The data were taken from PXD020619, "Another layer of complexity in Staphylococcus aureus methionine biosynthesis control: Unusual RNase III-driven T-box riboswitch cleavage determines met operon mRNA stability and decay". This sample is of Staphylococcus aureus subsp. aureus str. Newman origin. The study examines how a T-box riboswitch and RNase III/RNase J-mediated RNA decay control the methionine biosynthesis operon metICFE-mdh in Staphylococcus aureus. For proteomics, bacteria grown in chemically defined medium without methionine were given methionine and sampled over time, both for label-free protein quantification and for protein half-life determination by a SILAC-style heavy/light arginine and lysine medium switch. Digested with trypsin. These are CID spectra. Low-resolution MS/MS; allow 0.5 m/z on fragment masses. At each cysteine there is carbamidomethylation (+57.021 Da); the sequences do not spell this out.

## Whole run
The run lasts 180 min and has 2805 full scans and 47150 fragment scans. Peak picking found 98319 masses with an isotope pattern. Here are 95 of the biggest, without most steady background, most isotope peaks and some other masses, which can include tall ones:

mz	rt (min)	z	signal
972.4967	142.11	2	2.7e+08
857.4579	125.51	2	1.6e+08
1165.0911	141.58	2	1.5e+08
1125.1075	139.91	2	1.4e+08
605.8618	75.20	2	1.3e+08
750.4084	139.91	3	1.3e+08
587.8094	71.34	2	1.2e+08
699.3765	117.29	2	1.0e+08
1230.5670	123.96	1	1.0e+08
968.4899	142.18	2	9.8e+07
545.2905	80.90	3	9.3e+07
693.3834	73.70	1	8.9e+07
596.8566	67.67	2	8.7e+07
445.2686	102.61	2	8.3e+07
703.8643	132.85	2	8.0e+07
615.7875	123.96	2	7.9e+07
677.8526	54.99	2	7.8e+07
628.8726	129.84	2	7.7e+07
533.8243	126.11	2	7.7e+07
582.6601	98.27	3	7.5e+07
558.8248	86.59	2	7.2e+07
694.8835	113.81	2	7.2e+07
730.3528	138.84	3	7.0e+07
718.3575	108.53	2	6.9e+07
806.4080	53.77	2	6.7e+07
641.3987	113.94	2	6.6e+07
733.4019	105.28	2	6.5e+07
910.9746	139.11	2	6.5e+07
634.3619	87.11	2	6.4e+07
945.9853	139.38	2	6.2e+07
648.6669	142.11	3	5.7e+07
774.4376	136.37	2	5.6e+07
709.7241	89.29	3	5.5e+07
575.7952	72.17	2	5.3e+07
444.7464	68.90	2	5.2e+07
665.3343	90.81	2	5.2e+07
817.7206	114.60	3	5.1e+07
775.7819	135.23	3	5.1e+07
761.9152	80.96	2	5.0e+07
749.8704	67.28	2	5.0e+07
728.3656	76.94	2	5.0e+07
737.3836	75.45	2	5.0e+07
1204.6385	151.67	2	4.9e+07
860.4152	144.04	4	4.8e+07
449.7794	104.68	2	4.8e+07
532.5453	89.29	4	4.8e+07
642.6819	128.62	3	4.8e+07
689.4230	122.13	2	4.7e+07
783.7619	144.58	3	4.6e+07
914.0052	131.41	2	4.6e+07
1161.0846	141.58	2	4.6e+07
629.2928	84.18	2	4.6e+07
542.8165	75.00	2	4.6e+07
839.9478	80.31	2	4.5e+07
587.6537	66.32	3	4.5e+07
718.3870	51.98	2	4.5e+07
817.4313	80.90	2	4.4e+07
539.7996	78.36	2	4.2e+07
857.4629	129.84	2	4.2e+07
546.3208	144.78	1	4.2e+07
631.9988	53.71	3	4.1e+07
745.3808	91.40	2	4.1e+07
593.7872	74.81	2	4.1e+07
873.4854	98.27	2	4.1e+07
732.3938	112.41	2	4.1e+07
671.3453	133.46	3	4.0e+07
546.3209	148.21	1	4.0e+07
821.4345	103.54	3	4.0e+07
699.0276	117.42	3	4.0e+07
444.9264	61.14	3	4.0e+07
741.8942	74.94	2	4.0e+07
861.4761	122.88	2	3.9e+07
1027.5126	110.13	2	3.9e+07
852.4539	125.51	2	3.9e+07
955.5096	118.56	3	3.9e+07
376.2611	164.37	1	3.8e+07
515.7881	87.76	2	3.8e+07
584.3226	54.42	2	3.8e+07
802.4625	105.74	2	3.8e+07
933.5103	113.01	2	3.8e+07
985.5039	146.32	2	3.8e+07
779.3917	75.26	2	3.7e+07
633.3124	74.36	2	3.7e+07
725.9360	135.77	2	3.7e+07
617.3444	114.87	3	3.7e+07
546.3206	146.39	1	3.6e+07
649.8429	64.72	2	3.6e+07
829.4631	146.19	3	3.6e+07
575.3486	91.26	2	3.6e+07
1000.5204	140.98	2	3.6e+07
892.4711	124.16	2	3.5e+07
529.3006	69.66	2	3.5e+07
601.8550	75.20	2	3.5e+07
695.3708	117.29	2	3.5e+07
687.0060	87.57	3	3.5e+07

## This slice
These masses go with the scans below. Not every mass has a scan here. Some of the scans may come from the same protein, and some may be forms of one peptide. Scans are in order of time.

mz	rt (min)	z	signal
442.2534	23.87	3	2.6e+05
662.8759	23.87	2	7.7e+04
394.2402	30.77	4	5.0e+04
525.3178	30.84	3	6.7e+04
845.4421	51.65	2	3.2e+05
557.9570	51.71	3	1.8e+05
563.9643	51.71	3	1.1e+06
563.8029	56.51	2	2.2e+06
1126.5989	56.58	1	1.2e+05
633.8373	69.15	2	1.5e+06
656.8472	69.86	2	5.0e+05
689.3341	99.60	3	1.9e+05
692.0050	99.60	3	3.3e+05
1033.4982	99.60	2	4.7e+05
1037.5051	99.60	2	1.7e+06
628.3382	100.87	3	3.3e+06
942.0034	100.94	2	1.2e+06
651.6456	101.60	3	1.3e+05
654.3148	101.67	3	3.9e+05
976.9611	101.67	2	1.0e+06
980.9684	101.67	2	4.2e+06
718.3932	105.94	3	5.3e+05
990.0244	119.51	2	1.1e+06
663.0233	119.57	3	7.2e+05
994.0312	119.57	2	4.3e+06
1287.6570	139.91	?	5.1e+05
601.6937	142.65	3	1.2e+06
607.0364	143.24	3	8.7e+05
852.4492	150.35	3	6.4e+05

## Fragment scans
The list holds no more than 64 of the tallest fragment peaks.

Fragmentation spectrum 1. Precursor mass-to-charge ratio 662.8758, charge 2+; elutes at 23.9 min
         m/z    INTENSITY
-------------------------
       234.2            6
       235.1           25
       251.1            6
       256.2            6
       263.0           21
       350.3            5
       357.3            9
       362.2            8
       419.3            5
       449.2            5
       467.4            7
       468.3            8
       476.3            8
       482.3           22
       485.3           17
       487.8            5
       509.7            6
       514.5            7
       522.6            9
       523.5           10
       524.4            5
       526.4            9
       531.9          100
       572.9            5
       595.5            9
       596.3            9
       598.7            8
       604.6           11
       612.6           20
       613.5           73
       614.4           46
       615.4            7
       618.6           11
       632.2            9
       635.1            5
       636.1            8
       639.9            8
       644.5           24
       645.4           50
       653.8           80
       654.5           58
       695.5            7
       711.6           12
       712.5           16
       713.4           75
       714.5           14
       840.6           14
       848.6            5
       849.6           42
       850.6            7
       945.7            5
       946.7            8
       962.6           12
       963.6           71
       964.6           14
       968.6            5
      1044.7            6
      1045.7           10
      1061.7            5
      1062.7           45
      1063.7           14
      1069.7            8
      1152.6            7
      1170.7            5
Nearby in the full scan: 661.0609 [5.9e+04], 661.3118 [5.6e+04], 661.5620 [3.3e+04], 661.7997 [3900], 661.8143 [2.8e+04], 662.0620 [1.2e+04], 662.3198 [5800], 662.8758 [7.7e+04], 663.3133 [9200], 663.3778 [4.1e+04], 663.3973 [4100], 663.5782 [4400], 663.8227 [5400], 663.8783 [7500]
Peptide candidates:
- VYVNK[+8.0142]VEQTTK[+8.0142], 99%
Source protein: Transcription termination/antitermination protein NusA (nusA, A0A0H3K8E2)
Annotated peaks: 256.2: y2 | 357.3: y3 | 485.3: y4 | 614.4: y5 | 713.4: y6 | 849.6: y7 | 963.6: y8 | 482.3: y8++ | 1062.7: y9 | 531.9: y9++ | 613.5: y10++ | 362.2: b3 | 476.3: b4 | 711.6: b6 | 840.6: b7 | 968.6: b8 | 1069.7: b9 | 1170.7: b10 | 467.4: y4-H2O | 468.3: y4-NH3 | 695.5: y6-H2O | 945.7: y8-H2O | 946.7: y8-NH3 | 1044.7: y9-H2O | 1045.7: y9-NH3 | 604.6: y10-H2O++ | 1152.6: b10-H2O | 235.1: a2 | 653.8: precursor-H2O++ | 615.4: y5 isotope | 714.5: y6 isotope | 850.6: y7 isotope | 964.6: y8 isotope | 1063.7: y9 isotope

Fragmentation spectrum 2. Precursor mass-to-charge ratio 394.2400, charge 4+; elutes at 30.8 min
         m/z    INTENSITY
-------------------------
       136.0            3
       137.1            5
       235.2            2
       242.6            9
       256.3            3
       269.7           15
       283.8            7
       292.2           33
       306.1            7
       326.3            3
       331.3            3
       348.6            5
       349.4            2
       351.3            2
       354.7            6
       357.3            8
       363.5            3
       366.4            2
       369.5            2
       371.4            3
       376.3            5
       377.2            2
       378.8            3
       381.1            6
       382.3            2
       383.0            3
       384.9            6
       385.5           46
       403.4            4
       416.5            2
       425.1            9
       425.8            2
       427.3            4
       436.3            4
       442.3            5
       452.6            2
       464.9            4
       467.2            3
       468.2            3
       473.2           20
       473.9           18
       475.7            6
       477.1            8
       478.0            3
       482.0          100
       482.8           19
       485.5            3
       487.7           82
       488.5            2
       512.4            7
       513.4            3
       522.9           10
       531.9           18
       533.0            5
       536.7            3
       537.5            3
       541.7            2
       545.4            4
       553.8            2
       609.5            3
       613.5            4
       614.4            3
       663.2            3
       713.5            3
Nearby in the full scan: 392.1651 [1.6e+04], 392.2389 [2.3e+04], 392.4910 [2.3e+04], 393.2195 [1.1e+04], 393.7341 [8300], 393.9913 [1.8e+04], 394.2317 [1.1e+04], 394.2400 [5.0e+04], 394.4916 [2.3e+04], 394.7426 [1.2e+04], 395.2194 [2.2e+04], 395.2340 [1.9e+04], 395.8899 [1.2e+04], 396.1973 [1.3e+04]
Compared with scan 1, this peptide measures about 249.19 Da heavier. Shared peaks include that scan's y2, y6 and y9++.
Peptide candidates:
- IK[+8.0142]VYVNK[+8.0142]VEQTTK[+8.0142], 99%
Source protein: Transcription termination/antitermination protein NusA (nusA, A0A0H3K8E2)
Annotated peaks: 256.3: y2 | 713.5: y6 | 425.1: y7++ | 531.9: y9++ | 487.7: y12+++ | 512.4: b4 | 473.2: y8-H2O++ | 522.9: y9-H2O++ | 357.3: y3 or y6++ | 482.0: y8++ or y12-H2O+++ | 136.0: imm. Y | 513.4: b4 isotope

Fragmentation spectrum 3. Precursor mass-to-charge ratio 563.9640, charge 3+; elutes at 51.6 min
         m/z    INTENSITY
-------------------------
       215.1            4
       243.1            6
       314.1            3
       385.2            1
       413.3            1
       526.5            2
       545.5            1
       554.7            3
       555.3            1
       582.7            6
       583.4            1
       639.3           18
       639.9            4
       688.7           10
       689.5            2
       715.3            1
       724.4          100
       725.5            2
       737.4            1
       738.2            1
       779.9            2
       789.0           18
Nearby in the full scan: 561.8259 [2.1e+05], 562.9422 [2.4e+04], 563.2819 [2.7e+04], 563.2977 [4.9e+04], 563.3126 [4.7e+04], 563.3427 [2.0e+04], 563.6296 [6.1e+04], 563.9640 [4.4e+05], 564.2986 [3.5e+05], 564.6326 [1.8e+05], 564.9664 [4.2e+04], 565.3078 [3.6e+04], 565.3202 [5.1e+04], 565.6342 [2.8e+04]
Peptide candidates:
- IEAVLSEAER[+10.0083]SPNEK[+8.0142], 90%
Source protein: Transcription termination/antitermination protein NusA (nusA, A0A0H3K8E2)
Annotated peaks: 582.7: y10++ | 639.3: y11++ | 688.7: y12++ | 724.4: y13++ | 789.0: y14++ | 243.1: b2 | 314.1: b3 | 554.7: b10++ | 215.1: a2

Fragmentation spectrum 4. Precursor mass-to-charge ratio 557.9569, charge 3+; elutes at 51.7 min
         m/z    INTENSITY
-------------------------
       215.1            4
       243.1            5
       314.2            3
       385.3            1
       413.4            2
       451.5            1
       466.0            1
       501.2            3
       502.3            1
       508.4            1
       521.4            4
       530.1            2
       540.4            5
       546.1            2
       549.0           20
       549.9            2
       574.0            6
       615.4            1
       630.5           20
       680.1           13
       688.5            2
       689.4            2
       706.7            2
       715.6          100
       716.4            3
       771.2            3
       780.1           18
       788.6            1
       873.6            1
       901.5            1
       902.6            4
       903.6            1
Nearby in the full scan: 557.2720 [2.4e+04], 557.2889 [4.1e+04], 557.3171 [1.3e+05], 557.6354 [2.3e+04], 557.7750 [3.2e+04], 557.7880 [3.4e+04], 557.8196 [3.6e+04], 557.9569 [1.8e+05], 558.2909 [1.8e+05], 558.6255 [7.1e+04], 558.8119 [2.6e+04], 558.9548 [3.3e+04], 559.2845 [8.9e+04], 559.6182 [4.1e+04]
Compared with scan 3, the neutral mass is about 18.02 Da lighter. The peaks in common include scan 3's b2 and b3. Moved by the same mass, divided by the ion's charge: that scan's y11++ to 630.5, y12++ to 680.1, y13++ to 715.6, y14++ to 780.1.
Peptide candidates:
- IEAVLSEAERSPNEK, 99%
Source protein: Transcription termination/antitermination protein NusA (nusA, A0A0H3K8E2)
Annotated peaks: 630.5: y11++ | 680.1: y12++ | 715.6: y13++ | 780.1: y14++ | 243.1: b2 | 314.2: b3 | 521.4: y9-H2O++ | 215.1: a2

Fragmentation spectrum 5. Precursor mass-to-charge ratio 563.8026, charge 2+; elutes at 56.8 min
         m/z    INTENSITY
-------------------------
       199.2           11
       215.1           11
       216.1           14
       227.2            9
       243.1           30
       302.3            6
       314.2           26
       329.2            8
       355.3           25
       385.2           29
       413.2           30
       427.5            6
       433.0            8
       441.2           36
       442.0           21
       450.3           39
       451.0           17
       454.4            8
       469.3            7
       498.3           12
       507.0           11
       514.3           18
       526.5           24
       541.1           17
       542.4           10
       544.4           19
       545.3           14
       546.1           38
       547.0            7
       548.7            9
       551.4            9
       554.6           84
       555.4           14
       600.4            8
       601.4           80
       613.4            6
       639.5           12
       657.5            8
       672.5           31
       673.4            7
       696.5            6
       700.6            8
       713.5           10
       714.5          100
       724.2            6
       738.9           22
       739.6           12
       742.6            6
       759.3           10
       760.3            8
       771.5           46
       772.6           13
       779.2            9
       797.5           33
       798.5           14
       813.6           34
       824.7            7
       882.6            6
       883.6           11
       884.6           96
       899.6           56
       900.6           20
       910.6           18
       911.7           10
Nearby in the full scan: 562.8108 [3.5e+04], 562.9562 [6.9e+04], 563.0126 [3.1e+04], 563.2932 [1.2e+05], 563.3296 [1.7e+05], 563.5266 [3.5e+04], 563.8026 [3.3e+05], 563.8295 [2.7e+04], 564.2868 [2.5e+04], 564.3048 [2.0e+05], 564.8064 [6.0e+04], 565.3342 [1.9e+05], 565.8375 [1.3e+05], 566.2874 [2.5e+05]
Peptide candidates:
- IEAVLSEAER[+10.0083], 99%
Source protein: Transcription termination/antitermination protein NusA (nusA, A0A0H3K8E2)
Annotated peaks: 385.2: y3 | 514.3: y4 | 601.4: y5 | 714.5: y6 | 813.6: y7 | 884.6: y8 | 243.1: b2 | 413.2: b4 | 526.5: b5 | 613.4: b6 | 742.6: b7 | 696.5: y6-H2O | 314.2: y2 or b3 | 554.6: precursor-H2O++

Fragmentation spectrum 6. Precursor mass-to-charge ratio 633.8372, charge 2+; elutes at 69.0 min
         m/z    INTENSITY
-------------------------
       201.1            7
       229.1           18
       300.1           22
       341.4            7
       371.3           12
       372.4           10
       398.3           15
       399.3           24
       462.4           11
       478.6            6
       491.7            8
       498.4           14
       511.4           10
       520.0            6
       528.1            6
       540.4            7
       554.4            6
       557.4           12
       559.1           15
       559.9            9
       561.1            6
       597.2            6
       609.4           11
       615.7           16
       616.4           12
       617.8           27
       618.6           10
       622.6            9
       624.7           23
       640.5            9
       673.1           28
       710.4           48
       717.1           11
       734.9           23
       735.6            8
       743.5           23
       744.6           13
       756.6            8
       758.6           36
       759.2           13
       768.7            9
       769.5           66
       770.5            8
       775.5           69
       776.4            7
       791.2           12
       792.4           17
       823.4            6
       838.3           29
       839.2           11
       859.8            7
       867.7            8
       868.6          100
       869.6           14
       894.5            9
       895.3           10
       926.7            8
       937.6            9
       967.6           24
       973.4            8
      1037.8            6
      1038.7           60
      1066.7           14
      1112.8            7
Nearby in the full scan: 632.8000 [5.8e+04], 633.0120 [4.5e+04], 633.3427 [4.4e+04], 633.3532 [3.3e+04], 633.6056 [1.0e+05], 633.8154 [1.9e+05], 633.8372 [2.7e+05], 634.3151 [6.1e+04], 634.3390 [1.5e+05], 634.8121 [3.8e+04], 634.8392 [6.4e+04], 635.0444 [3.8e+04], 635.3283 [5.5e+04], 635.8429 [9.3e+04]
Peptide candidates:
- VEAVVEELGGEK[+8.0142], 99%
Source protein: Transcription termination/antitermination protein NusA (nusA, A0A0H3K8E2)
Annotated peaks: 341.4: y3 | 398.3: y4 | 511.4: y5 | 640.5: y6 | 769.5: y7 | 868.6: y8 | 967.6: y9 | 1038.7: y10 | 520.0: y10++ | 229.1: b2 | 300.1: b3 | 399.3: b4 | 498.4: b5 | 756.6: b7 | 926.7: b9 | 1112.8: b11 | 609.4: b6-H2O | 201.1: a2 | 371.3: a4 | 770.5: y7 isotope

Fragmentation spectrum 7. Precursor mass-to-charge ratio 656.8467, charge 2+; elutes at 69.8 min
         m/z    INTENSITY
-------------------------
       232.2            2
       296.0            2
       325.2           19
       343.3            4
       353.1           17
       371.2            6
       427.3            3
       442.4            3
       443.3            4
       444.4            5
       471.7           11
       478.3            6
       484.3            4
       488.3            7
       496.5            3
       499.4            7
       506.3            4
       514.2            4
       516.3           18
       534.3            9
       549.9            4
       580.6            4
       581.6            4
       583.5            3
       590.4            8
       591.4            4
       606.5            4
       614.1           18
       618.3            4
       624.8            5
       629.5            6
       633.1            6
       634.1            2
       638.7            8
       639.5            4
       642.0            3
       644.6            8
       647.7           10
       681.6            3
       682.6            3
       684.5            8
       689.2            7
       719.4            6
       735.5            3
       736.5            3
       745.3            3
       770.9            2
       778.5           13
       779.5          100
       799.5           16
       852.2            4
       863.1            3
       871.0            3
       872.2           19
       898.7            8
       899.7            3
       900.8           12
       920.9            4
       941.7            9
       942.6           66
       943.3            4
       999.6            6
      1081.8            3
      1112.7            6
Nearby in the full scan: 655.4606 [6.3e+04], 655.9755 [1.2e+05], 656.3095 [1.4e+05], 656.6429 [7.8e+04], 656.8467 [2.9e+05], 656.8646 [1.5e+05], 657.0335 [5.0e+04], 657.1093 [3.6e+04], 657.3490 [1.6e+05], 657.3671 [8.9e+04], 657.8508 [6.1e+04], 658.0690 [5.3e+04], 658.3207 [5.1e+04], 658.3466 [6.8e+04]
Peptide candidates:
- EAGIYPVVEAEK[+8.0142], 99%
Source protein: Transcription termination/antitermination protein NusA (nusA, A0A0H3K8E2)
Annotated peaks: 484.3: y4 | 682.6: y6 | 779.5: y7 | 942.6: y8 | 471.7: y8++ | 1112.7: y10 | 371.2: b4 | 534.3: b5 | 353.1: b4-H2O | 516.3: b5-H2O | 343.3: a4 | 506.3: a5 | 647.7: precursor-H2O++

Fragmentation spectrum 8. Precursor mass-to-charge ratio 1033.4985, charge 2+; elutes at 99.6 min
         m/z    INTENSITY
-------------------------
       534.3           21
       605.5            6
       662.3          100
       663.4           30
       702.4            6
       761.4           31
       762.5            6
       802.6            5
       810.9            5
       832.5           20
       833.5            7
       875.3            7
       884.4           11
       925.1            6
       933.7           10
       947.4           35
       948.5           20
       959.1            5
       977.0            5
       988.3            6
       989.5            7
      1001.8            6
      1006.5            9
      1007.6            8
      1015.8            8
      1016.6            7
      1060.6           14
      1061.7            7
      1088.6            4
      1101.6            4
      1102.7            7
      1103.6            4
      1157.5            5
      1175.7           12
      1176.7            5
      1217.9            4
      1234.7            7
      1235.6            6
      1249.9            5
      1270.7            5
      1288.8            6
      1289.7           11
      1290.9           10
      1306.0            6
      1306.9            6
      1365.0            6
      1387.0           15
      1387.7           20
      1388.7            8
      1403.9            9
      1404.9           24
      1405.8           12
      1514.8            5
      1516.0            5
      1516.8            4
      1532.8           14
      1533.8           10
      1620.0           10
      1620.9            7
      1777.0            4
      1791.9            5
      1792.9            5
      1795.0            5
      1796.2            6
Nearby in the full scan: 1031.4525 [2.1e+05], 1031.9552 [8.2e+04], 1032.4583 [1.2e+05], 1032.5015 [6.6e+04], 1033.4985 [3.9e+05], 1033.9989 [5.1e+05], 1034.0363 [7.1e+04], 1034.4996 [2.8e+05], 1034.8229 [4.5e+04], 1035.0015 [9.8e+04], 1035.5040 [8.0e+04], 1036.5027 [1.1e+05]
Peptide candidates:
- ISVFSENNDIDAVGACVGAK, 99%
Source protein: Transcription termination/antitermination protein NusA (nusA, A0A0H3K8E2)
Annotated peaks: 605.5: y6 | 662.3: y7 | 761.4: y8 | 832.5: y9 | 947.4: y10 | 1060.6: y11 | 1175.7: y12 | 1289.7: y13 | 702.4: y14++ | 1620.0: y16 | 884.4: y17++ | 933.7: y18++ | 977.0: y19++ | 1006.5: b9 | 1234.7: b11 | 1404.9: b13 | 1791.9: b17 | 1157.5: y12-H2O | 989.5: b9-NH3 | 1101.6: b10-H2O | 1387.7: b13-NH3 | 534.3: y5 or b5 | 1532.8: y15 or b15 | 762.5: y8 isotope | 833.5: y9 isotope | 948.5: y10 isotope | 1061.7: y11 isotope | 1176.7: y12 isotope | 1235.6: b11 isotope | 1388.7: b13-NH3 isotope | 1405.8: b13 isotope | 1620.9: y16 isotope | 1792.9: b17 isotope

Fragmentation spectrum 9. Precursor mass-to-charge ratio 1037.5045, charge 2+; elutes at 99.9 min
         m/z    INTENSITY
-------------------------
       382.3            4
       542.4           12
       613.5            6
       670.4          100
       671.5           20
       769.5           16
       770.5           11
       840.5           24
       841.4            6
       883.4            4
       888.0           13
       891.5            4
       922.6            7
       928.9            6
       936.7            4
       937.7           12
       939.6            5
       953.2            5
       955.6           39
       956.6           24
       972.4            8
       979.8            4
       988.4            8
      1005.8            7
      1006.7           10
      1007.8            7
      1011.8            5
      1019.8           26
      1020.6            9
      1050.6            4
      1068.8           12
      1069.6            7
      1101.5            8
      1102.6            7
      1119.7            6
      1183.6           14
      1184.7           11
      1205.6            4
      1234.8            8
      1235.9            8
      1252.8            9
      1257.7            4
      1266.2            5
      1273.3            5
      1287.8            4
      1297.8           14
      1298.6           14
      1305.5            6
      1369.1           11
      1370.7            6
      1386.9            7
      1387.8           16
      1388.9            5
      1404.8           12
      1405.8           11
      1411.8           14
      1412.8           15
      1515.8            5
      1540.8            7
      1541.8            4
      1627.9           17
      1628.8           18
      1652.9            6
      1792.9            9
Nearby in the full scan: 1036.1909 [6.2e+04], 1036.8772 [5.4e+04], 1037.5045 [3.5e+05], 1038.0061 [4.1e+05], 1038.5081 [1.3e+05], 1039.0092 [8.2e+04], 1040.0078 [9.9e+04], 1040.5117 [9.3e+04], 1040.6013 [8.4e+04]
Relative to scan 8, this peptide measures about 8.01 Da heavier. Shared peaks include that scan's b9, b11 and b13. Shifted by that mass: scan 8's y6 to 613.5, y7 to 670.4, y8 to 769.5, y9 to 840.5, y10 to 955.6.
Peptide candidates:
- ISVFSENNDIDAVGACVGAK[+8.0142], 99%
Source protein: Transcription termination/antitermination protein NusA (nusA, A0A0H3K8E2)
Annotated peaks: 382.3: y4 | 542.4: y5 | 613.5: y6 | 670.4: y7 | 769.5: y8 | 840.5: y9 | 955.6: y10 | 1068.8: y11 | 1183.6: y12 | 1297.8: y13 | 1411.8: y14 | 1540.8: y15 | 1627.9: y16 | 888.0: y17++ | 891.5: b8 | 1006.7: b9 | 1119.7: b10 | 1234.8: b11 | 1404.8: b13 | 1050.6: y11-H2O | 988.4: b9-H2O | 1101.5: b10-H2O | 1287.8: b12-H2O | 1386.9: b13-H2O | 1387.8: b13-NH3 | 1515.8: b15-NH3 | 937.7: y18++ or y10-H2O | 671.5: y7 isotope | 841.4: y9 isotope | 956.6: y10 isotope | 1007.8: b9 isotope | 1069.6: y11 isotope | 1184.7: y12 isotope | 1298.6: y13 isotope | 1388.9: b13-NH3 isotope | 1405.8: b13 isotope | 1412.8: y14 isotope | 1541.8: y15 isotope | 1628.8: y16 isotope

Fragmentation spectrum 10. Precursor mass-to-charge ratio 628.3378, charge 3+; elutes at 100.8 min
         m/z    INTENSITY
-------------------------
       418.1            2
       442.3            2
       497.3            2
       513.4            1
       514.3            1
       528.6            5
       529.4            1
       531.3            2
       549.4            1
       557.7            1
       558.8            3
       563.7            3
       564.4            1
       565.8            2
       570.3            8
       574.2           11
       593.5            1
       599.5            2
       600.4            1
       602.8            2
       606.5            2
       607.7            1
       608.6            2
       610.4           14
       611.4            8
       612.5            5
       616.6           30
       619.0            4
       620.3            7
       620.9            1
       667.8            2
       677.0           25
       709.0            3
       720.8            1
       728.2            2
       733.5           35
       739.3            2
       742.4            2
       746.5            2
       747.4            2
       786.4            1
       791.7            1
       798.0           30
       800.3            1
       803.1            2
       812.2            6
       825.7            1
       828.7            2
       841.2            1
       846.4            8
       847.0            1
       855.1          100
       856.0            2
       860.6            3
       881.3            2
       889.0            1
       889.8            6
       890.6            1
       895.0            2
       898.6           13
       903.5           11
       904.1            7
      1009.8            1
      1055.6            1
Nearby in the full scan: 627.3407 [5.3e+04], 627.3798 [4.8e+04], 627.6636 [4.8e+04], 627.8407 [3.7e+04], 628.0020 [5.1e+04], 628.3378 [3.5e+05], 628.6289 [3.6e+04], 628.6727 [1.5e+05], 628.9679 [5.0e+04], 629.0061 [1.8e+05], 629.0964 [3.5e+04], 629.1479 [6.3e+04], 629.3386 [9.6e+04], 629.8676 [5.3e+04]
Peptide candidates:
- SSNELLLATEYLEK[+8.0142]EK[+8.0142], 99%
Source protein: Transcription termination/antitermination protein NusA (nusA, A0A0H3K8E2)
Annotated peaks: 528.6: y8++ | 563.7: y9++ | 620.3: y10++ | 677.0: y11++ | 733.5: y12++ | 798.0: y13++ | 855.1: y14++ | 570.3: y14+++ | 898.6: y15++ | 599.5: y15+++

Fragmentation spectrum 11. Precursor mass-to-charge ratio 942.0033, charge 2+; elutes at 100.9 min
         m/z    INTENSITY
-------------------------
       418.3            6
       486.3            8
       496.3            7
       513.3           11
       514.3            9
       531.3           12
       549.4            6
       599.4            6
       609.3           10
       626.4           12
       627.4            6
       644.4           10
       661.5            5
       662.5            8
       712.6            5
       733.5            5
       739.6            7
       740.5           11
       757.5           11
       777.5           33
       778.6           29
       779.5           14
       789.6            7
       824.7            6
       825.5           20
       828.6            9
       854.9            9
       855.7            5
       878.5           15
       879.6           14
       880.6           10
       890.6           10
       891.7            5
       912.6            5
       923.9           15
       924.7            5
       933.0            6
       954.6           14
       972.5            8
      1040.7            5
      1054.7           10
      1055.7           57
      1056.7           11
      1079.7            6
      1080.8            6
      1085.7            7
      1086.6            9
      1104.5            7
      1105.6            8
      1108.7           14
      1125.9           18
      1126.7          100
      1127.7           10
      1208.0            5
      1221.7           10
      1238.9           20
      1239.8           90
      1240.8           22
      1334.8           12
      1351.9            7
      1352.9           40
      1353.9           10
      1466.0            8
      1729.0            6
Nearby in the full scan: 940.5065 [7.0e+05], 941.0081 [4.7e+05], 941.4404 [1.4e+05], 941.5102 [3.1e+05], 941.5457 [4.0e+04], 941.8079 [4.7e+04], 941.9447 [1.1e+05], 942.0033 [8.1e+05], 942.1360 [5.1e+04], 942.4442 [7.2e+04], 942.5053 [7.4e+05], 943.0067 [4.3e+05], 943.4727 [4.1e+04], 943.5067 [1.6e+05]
Peptide candidates:
- SSNELLLATEYLEK[+8.0142]EK[+8.0142], 99%
Source protein: Transcription termination/antitermination protein NusA (nusA, A0A0H3K8E2)
Annotated peaks: 549.4: y4 | 662.5: y5 | 825.5: y6 | 954.6: y7 | 1055.7: y8 | 1126.7: y9 | 1239.8: y10 | 1352.9: y11 | 1466.0: y12 | 733.5: y12++ | 418.3: b4 | 531.3: b5 | 644.4: b6 | 757.5: b7 | 828.6: b8 | 1221.7: b11 | 1334.8: b12 | 1729.0: b15 | 1108.7: y9-H2O | 513.3: b5-H2O | 626.4: b6-H2O | 739.6: b7-H2O | 740.5: b7-NH3 | 912.6: b9-NH3 | 1040.7: b10-H2O | 1056.7: y8 isotope | 1127.7: y9 isotope | 1240.8: y10 isotope | 1353.9: y11 isotope

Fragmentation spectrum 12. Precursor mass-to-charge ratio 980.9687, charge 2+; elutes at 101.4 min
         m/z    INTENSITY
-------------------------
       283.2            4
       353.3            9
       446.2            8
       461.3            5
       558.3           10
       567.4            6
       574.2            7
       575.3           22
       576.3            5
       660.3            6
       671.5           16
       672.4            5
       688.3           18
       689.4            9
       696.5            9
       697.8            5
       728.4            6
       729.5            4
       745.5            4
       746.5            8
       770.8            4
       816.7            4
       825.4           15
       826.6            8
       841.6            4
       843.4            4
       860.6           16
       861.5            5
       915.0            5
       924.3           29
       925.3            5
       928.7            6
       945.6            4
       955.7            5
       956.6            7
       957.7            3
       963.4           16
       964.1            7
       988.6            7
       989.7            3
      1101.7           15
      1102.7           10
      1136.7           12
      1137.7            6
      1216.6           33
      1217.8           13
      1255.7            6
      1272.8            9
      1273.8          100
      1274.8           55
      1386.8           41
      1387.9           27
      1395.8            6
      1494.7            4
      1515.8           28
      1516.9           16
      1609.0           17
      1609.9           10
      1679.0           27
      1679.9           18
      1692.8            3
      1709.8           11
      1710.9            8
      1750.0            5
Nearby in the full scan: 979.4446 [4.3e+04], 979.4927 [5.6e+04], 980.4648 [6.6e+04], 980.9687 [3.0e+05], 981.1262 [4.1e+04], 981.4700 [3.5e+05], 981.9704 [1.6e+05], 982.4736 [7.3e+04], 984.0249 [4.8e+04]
Peptide candidates:
- NPAYEIGDIYEEDVTPK[+8.0142], 99%
Source protein: Transcription termination/antitermination protein NusA (nusA, A0A0H3K8E2)
Annotated peaks: 353.3: y3 | 567.4: y5 | 696.5: y6 | 825.4: y7 | 988.6: y8 | 1101.7: y9 | 1216.6: y10 | 1273.8: y11 | 1386.8: y12 | 1515.8: y13 | 1679.0: y14 | 1750.0: y15 | 924.3: y16++ | 283.2: b3 | 446.2: b4 | 575.3: b5 | 688.3: b6 | 745.5: b7 | 860.6: b8 | 1136.7: b10 | 1609.0: b14 | 1709.8: b15 | 1255.7: y11-H2O | 915.0: y16-H2O++ | 558.3: b5-NH3 | 671.5: b6-NH3 | 728.4: b7-NH3 | 843.4: b8-NH3 | 955.7: b9-H2O | 956.6: b9-NH3 | 1692.8: b15-NH3 | 660.3: a6 | 945.6: a9 | 576.3: b5 isotope | 672.4: b6-NH3 isotope | 689.4: b6 isotope | 826.6: y7 isotope | 861.5: b8 isotope | 957.7: b9-NH3 isotope | 989.7: y8 isotope | 1102.7: y9 isotope | 1137.7: b10 isotope | 1217.8: y10 isotope | 1274.8: y11 isotope | 1387.9: y12 isotope | 1516.9: y13 isotope | 1609.9: b14 isotope | 1679.9: y14 isotope | 1710.9: b15 isotope

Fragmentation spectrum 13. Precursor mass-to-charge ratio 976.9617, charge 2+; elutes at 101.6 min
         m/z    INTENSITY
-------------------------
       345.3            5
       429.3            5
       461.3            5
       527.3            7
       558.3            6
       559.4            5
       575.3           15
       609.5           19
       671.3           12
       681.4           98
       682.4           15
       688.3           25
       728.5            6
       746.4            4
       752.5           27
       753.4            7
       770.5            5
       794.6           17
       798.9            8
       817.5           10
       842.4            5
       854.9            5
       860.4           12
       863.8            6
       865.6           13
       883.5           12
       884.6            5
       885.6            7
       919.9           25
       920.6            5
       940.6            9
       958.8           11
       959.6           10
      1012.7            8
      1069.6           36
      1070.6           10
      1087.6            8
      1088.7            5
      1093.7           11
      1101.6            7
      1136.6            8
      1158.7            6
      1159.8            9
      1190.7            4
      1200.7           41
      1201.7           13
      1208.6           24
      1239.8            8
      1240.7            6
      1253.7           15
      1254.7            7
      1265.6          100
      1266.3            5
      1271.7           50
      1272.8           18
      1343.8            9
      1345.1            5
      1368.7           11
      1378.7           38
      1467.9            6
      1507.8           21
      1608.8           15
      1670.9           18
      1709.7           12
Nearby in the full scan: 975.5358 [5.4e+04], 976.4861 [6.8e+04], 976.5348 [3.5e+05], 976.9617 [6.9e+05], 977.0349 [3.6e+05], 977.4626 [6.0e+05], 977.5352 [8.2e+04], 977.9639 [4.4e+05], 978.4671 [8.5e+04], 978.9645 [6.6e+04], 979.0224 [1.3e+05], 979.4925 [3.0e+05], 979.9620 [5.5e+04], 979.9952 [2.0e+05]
Compared with scan 12, this peptide measures about 8.01 Da lighter. Recurring here: that scan's b5, b8, b10, b14 and b15. Moved by the same mass: that scan's y3 to 345.3, y5 to 559.4, y7 to 817.5, y9 to 1093.7, y10 to 1208.6.
Peptide candidates:
- NPAYEIGDIYEEDVTPK, 99%
Source protein: Transcription termination/antitermination protein NusA (nusA, A0A0H3K8E2)
Annotated peaks: 345.3: y3 | 559.4: y5 | 817.5: y7 | 1093.7: y9 | 1208.6: y10 | 1265.6: y11 | 1378.7: y12 | 1507.8: y13 | 1670.9: y14 | 919.9: y16++ | 575.3: b5 | 860.4: b8 | 1136.6: b10 | 1608.8: b14 | 1709.7: b15 | 1190.7: y10-H2O | 429.3: b4-NH3 | 558.3: b5-NH3 | 728.5: b7-NH3 | 842.4: b8-H2O | 671.3: b6-NH3 or y6-NH3 | 688.3: b6 or y6

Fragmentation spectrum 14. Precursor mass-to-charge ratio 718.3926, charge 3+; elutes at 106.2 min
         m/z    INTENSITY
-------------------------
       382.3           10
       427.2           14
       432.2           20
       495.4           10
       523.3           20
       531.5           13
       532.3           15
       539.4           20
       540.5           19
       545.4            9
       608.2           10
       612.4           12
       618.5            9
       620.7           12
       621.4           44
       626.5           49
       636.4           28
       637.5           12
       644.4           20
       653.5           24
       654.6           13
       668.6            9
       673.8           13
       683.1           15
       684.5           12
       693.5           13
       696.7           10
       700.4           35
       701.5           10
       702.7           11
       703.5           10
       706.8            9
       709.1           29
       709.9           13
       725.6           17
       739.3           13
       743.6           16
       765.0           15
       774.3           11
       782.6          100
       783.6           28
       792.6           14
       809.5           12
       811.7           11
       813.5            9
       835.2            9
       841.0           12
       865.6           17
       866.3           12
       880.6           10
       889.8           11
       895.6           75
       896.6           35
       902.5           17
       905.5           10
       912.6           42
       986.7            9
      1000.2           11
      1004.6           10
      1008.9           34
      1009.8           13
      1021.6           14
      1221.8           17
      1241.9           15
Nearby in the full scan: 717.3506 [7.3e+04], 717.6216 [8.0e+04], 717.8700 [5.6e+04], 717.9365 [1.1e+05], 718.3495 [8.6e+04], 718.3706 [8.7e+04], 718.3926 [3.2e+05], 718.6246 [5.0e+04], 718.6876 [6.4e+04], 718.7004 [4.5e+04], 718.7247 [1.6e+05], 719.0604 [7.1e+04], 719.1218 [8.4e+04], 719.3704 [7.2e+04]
Peptide candidates:
- R[+10.0083]LFEQEVPEIYDGTVIVK[+8.0142], 99%
Source protein: Transcription termination/antitermination protein NusA (nusA, A0A0H3K8E2)
Annotated peaks: 902.5: y8 | 1241.9: y11 | 621.4: y11++ | 427.2: b3 | 684.5: b5 | 813.5: b6 | 912.6: b7 | 626.5: b10++ | 1000.2: b17++ | 539.4: b4-NH3 | 895.6: b7-NH3 | 896.6: b7-NH3 isotope

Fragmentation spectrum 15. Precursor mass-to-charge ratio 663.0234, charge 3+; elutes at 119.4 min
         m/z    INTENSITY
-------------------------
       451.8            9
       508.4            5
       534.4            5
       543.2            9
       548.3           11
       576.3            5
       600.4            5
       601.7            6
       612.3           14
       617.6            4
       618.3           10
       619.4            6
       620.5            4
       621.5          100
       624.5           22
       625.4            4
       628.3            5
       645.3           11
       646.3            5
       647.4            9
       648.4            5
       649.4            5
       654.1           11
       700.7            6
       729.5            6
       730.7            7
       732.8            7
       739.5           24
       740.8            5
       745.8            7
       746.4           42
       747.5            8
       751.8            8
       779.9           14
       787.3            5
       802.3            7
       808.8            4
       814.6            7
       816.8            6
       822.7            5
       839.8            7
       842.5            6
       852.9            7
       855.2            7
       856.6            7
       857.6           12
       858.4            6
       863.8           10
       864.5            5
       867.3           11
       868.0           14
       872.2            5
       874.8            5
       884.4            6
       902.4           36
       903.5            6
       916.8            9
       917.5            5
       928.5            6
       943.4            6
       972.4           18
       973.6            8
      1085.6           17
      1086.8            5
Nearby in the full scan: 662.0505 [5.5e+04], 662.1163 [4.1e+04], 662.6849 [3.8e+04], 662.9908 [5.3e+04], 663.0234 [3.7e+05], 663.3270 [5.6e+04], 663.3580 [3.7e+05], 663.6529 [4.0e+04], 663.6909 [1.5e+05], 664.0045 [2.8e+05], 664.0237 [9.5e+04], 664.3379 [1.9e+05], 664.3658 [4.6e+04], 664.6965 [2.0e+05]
Against scan 14, the neutral mass is about 166.11 Da lighter. Recurring here: scan 14's y8 and y11++. Moved by the same mass, divided by the ion's charge: that scan's b6 to 647.4 (b5 here), b7 to 746.4 (b6 here), b10++ to 543.2 (b9++ here).
Peptide candidates:
- LFEQEVPEIYDGTVIVK[+8.0142], 90%
Source protein: Transcription termination/antitermination protein NusA (nusA, A0A0H3K8E2)
Annotated peaks: 624.5: y6 | 739.5: y7 | 902.4: y8 | 451.8: y8++ | 508.4: y9++ | 621.5: y11++ | 863.8: y15++ | 647.4: b5 | 746.4: b6 | 972.4: b8 | 1085.6: b9 | 543.2: b9++ | 625.4: y6 isotope | 648.4: b5 isotope | 747.5: b6 isotope | 903.5: y8 isotope | 1086.8: b9 isotope

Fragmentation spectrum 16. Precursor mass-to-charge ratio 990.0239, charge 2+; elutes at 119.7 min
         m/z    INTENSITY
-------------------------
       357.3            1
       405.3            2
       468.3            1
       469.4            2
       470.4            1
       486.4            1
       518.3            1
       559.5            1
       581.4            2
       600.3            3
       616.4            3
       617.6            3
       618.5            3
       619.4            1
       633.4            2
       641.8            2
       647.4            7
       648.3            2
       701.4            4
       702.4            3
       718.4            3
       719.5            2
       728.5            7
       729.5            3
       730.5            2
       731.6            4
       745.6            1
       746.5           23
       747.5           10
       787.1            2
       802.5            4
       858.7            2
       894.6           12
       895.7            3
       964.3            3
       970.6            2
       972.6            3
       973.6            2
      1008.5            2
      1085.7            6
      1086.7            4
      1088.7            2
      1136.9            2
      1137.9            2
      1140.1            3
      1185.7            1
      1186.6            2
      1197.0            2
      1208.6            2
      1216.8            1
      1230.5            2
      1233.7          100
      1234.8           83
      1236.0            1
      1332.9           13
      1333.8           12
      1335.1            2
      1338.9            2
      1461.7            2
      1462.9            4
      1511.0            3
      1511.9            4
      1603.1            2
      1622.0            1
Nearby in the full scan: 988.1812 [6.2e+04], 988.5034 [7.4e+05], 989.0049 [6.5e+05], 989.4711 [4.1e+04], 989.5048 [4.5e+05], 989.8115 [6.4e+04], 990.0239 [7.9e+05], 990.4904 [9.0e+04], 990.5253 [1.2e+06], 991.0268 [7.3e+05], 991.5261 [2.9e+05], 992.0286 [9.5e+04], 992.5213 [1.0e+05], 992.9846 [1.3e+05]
Relative to scan 15, the neutral mass is about 8.02 Da lighter. The peaks in common include that scan's b5, b6, b8 and b9. Moved by the same mass: scan 15's y7 to 731.6, y8 to 894.6.
Peptide candidates:
- LFEQEVPEIYDGTVIVK, 99%
Source protein: Transcription termination/antitermination protein NusA (nusA, A0A0H3K8E2)
Annotated peaks: 559.5: y5 | 731.6: y7 | 894.6: y8 | 1233.7: y11 | 1332.9: y12 | 647.4: b5 | 746.5: b6 | 972.6: b8 | 1085.7: b9 | 728.5: b6-H2O | 718.4: a6 | 648.3: b5 isotope | 747.5: b6 isotope | 895.7: y8 isotope | 973.6: b8 isotope | 1086.7: b9 isotope | 1234.8: y11 isotope | 1333.8: y12 isotope

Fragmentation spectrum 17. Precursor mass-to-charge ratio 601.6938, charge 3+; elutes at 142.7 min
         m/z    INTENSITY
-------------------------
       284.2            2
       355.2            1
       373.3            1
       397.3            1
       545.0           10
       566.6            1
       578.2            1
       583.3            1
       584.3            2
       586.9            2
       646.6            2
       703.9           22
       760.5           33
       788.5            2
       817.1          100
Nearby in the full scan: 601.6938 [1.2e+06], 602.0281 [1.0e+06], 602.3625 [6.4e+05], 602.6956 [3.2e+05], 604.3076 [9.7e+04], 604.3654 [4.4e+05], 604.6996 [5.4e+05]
Peptide candidates:
- AVLIDAIEAALITAYKK, 90%
Source protein: Transcription termination/antitermination protein NusA (nusA, A0A0H3K8E2)
Annotated peaks: 703.9: y13++ | 760.5: y14++ | 817.1: y15++ | 545.0: y15+++

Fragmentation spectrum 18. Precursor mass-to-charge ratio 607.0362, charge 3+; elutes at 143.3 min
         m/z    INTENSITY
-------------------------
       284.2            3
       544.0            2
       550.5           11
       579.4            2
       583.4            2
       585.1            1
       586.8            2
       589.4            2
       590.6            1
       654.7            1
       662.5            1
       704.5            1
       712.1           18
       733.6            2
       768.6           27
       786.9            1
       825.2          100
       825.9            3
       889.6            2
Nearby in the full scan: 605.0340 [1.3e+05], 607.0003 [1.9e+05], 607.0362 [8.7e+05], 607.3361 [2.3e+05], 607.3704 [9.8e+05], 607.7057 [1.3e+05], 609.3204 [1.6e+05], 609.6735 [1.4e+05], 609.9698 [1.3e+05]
Relative to scan 17, the neutral mass is about 16.03 Da heavier. Shifted by that mass, divided by the ion's charge: scan 17's y13++ to 712.1, y14++ to 768.6, y15++ to 825.2, y15+++ to 550.5.
Peptide candidates:
- AVLIDAIEAALITAYK[+8.0142]K[+8.0142], 85%
Source protein: Transcription termination/antitermination protein NusA (nusA, A0A0H3K8E2)
Annotated peaks: 712.1: y13++ | 768.6: y14++ | 825.2: y15++ | 550.5: y15+++ | 284.2: b3

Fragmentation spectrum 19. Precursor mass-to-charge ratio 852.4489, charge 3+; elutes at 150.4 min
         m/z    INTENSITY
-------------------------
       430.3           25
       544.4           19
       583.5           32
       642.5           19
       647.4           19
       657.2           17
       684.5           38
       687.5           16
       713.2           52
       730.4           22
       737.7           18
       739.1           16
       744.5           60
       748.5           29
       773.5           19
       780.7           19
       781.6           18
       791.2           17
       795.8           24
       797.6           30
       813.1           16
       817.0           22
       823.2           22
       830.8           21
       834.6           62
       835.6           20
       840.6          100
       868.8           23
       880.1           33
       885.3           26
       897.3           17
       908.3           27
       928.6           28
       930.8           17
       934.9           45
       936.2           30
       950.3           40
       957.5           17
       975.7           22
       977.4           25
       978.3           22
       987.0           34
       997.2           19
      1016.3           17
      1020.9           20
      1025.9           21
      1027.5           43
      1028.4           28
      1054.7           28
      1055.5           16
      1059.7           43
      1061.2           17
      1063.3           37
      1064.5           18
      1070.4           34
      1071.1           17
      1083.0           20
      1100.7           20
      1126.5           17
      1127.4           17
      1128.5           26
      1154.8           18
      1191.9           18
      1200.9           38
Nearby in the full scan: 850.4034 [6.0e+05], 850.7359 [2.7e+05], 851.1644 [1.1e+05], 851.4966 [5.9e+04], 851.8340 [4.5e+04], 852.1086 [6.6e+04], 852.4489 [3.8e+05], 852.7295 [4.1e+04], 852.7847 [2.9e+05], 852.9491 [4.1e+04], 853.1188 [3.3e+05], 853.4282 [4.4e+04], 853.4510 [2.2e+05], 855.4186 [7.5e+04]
Peptide candidates:
- EILFEEFIDK[+8.0142]EEDILTGIIDR[+10.0083], 99%
Source protein: Transcription termination/antitermination protein NusA (nusA, A0A0H3K8E2)
Annotated peaks: 583.5: y5 | 684.5: y6 | 797.6: y7 | 1154.8: y10 | 1027.5: y17++ | 1100.7: y18++ | 908.3: b7 | 880.1: b14++ | 987.0: b16++ | 1063.3: b18-H2O++

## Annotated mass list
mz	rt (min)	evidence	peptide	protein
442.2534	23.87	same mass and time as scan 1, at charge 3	VYVNK[+8.0142]VEQTTK[+8.0142]	nusA
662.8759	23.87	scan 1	VYVNK[+8.0142]VEQTTK[+8.0142]	nusA
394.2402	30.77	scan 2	IK[+8.0142]VYVNK[+8.0142]VEQTTK[+8.0142]	nusA
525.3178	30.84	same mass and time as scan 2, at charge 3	IK[+8.0142]VYVNK[+8.0142]VEQTTK[+8.0142]	nusA
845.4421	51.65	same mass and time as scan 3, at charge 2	IEAVLSEAER[+10.0083]SPNEK[+8.0142]	nusA
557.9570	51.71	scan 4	IEAVLSEAERSPNEK	nusA
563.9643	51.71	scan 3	IEAVLSEAER[+10.0083]SPNEK[+8.0142]	nusA
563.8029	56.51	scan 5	IEAVLSEAER[+10.0083]	nusA
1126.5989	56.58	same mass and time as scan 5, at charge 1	IEAVLSEAER[+10.0083]	nusA
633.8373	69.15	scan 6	VEAVVEELGGEK[+8.0142]	nusA
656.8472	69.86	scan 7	EAGIYPVVEAEK[+8.0142]	nusA
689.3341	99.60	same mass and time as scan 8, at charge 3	ISVFSENNDIDAVGACVGAK	nusA
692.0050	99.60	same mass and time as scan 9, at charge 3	ISVFSENNDIDAVGACVGAK[+8.0142]	nusA
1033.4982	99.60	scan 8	ISVFSENNDIDAVGACVGAK	nusA
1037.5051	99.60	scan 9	ISVFSENNDIDAVGACVGAK[+8.0142]	nusA
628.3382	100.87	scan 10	SSNELLLATEYLEK[+8.0142]EK[+8.0142]	nusA
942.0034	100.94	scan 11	SSNELLLATEYLEK[+8.0142]EK[+8.0142]	nusA
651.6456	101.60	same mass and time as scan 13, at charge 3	NPAYEIGDIYEEDVTPK	nusA
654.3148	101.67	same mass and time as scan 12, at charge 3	NPAYEIGDIYEEDVTPK[+8.0142]	nusA
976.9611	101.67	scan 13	NPAYEIGDIYEEDVTPK	nusA
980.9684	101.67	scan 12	NPAYEIGDIYEEDVTPK[+8.0142]	nusA
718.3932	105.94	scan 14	R[+10.0083]LFEQEVPEIYDGTVIVK[+8.0142]	nusA
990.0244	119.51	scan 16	LFEQEVPEIYDGTVIVK	nusA
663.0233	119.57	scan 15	LFEQEVPEIYDGTVIVK[+8.0142]	nusA
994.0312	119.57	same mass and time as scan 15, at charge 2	LFEQEVPEIYDGTVIVK[+8.0142]	nusA
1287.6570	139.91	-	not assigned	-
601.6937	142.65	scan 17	AVLIDAIEAALITAYKK	nusA
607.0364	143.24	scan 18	AVLIDAIEAALITAYK[+8.0142]K[+8.0142]	nusA
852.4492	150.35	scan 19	EILFEEFIDK[+8.0142]EEDILTGIIDR[+10.0083]	nusA

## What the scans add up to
- Scans 1, 2, 3, 4, 5, 6, 7, 8, 9, 10, 11, 12, 13, 14, 15, 16, 17, 18 and 19: 13 peptides of Transcription termination/antitermination protein NusA (nusA, A0A0H3K8E2). These scans cover residues 2-17, 22-38, 85-101, 125-145, 158-172, 179-191, 207-224, 236-255, 259-270 and 346-357 of its 391 residues.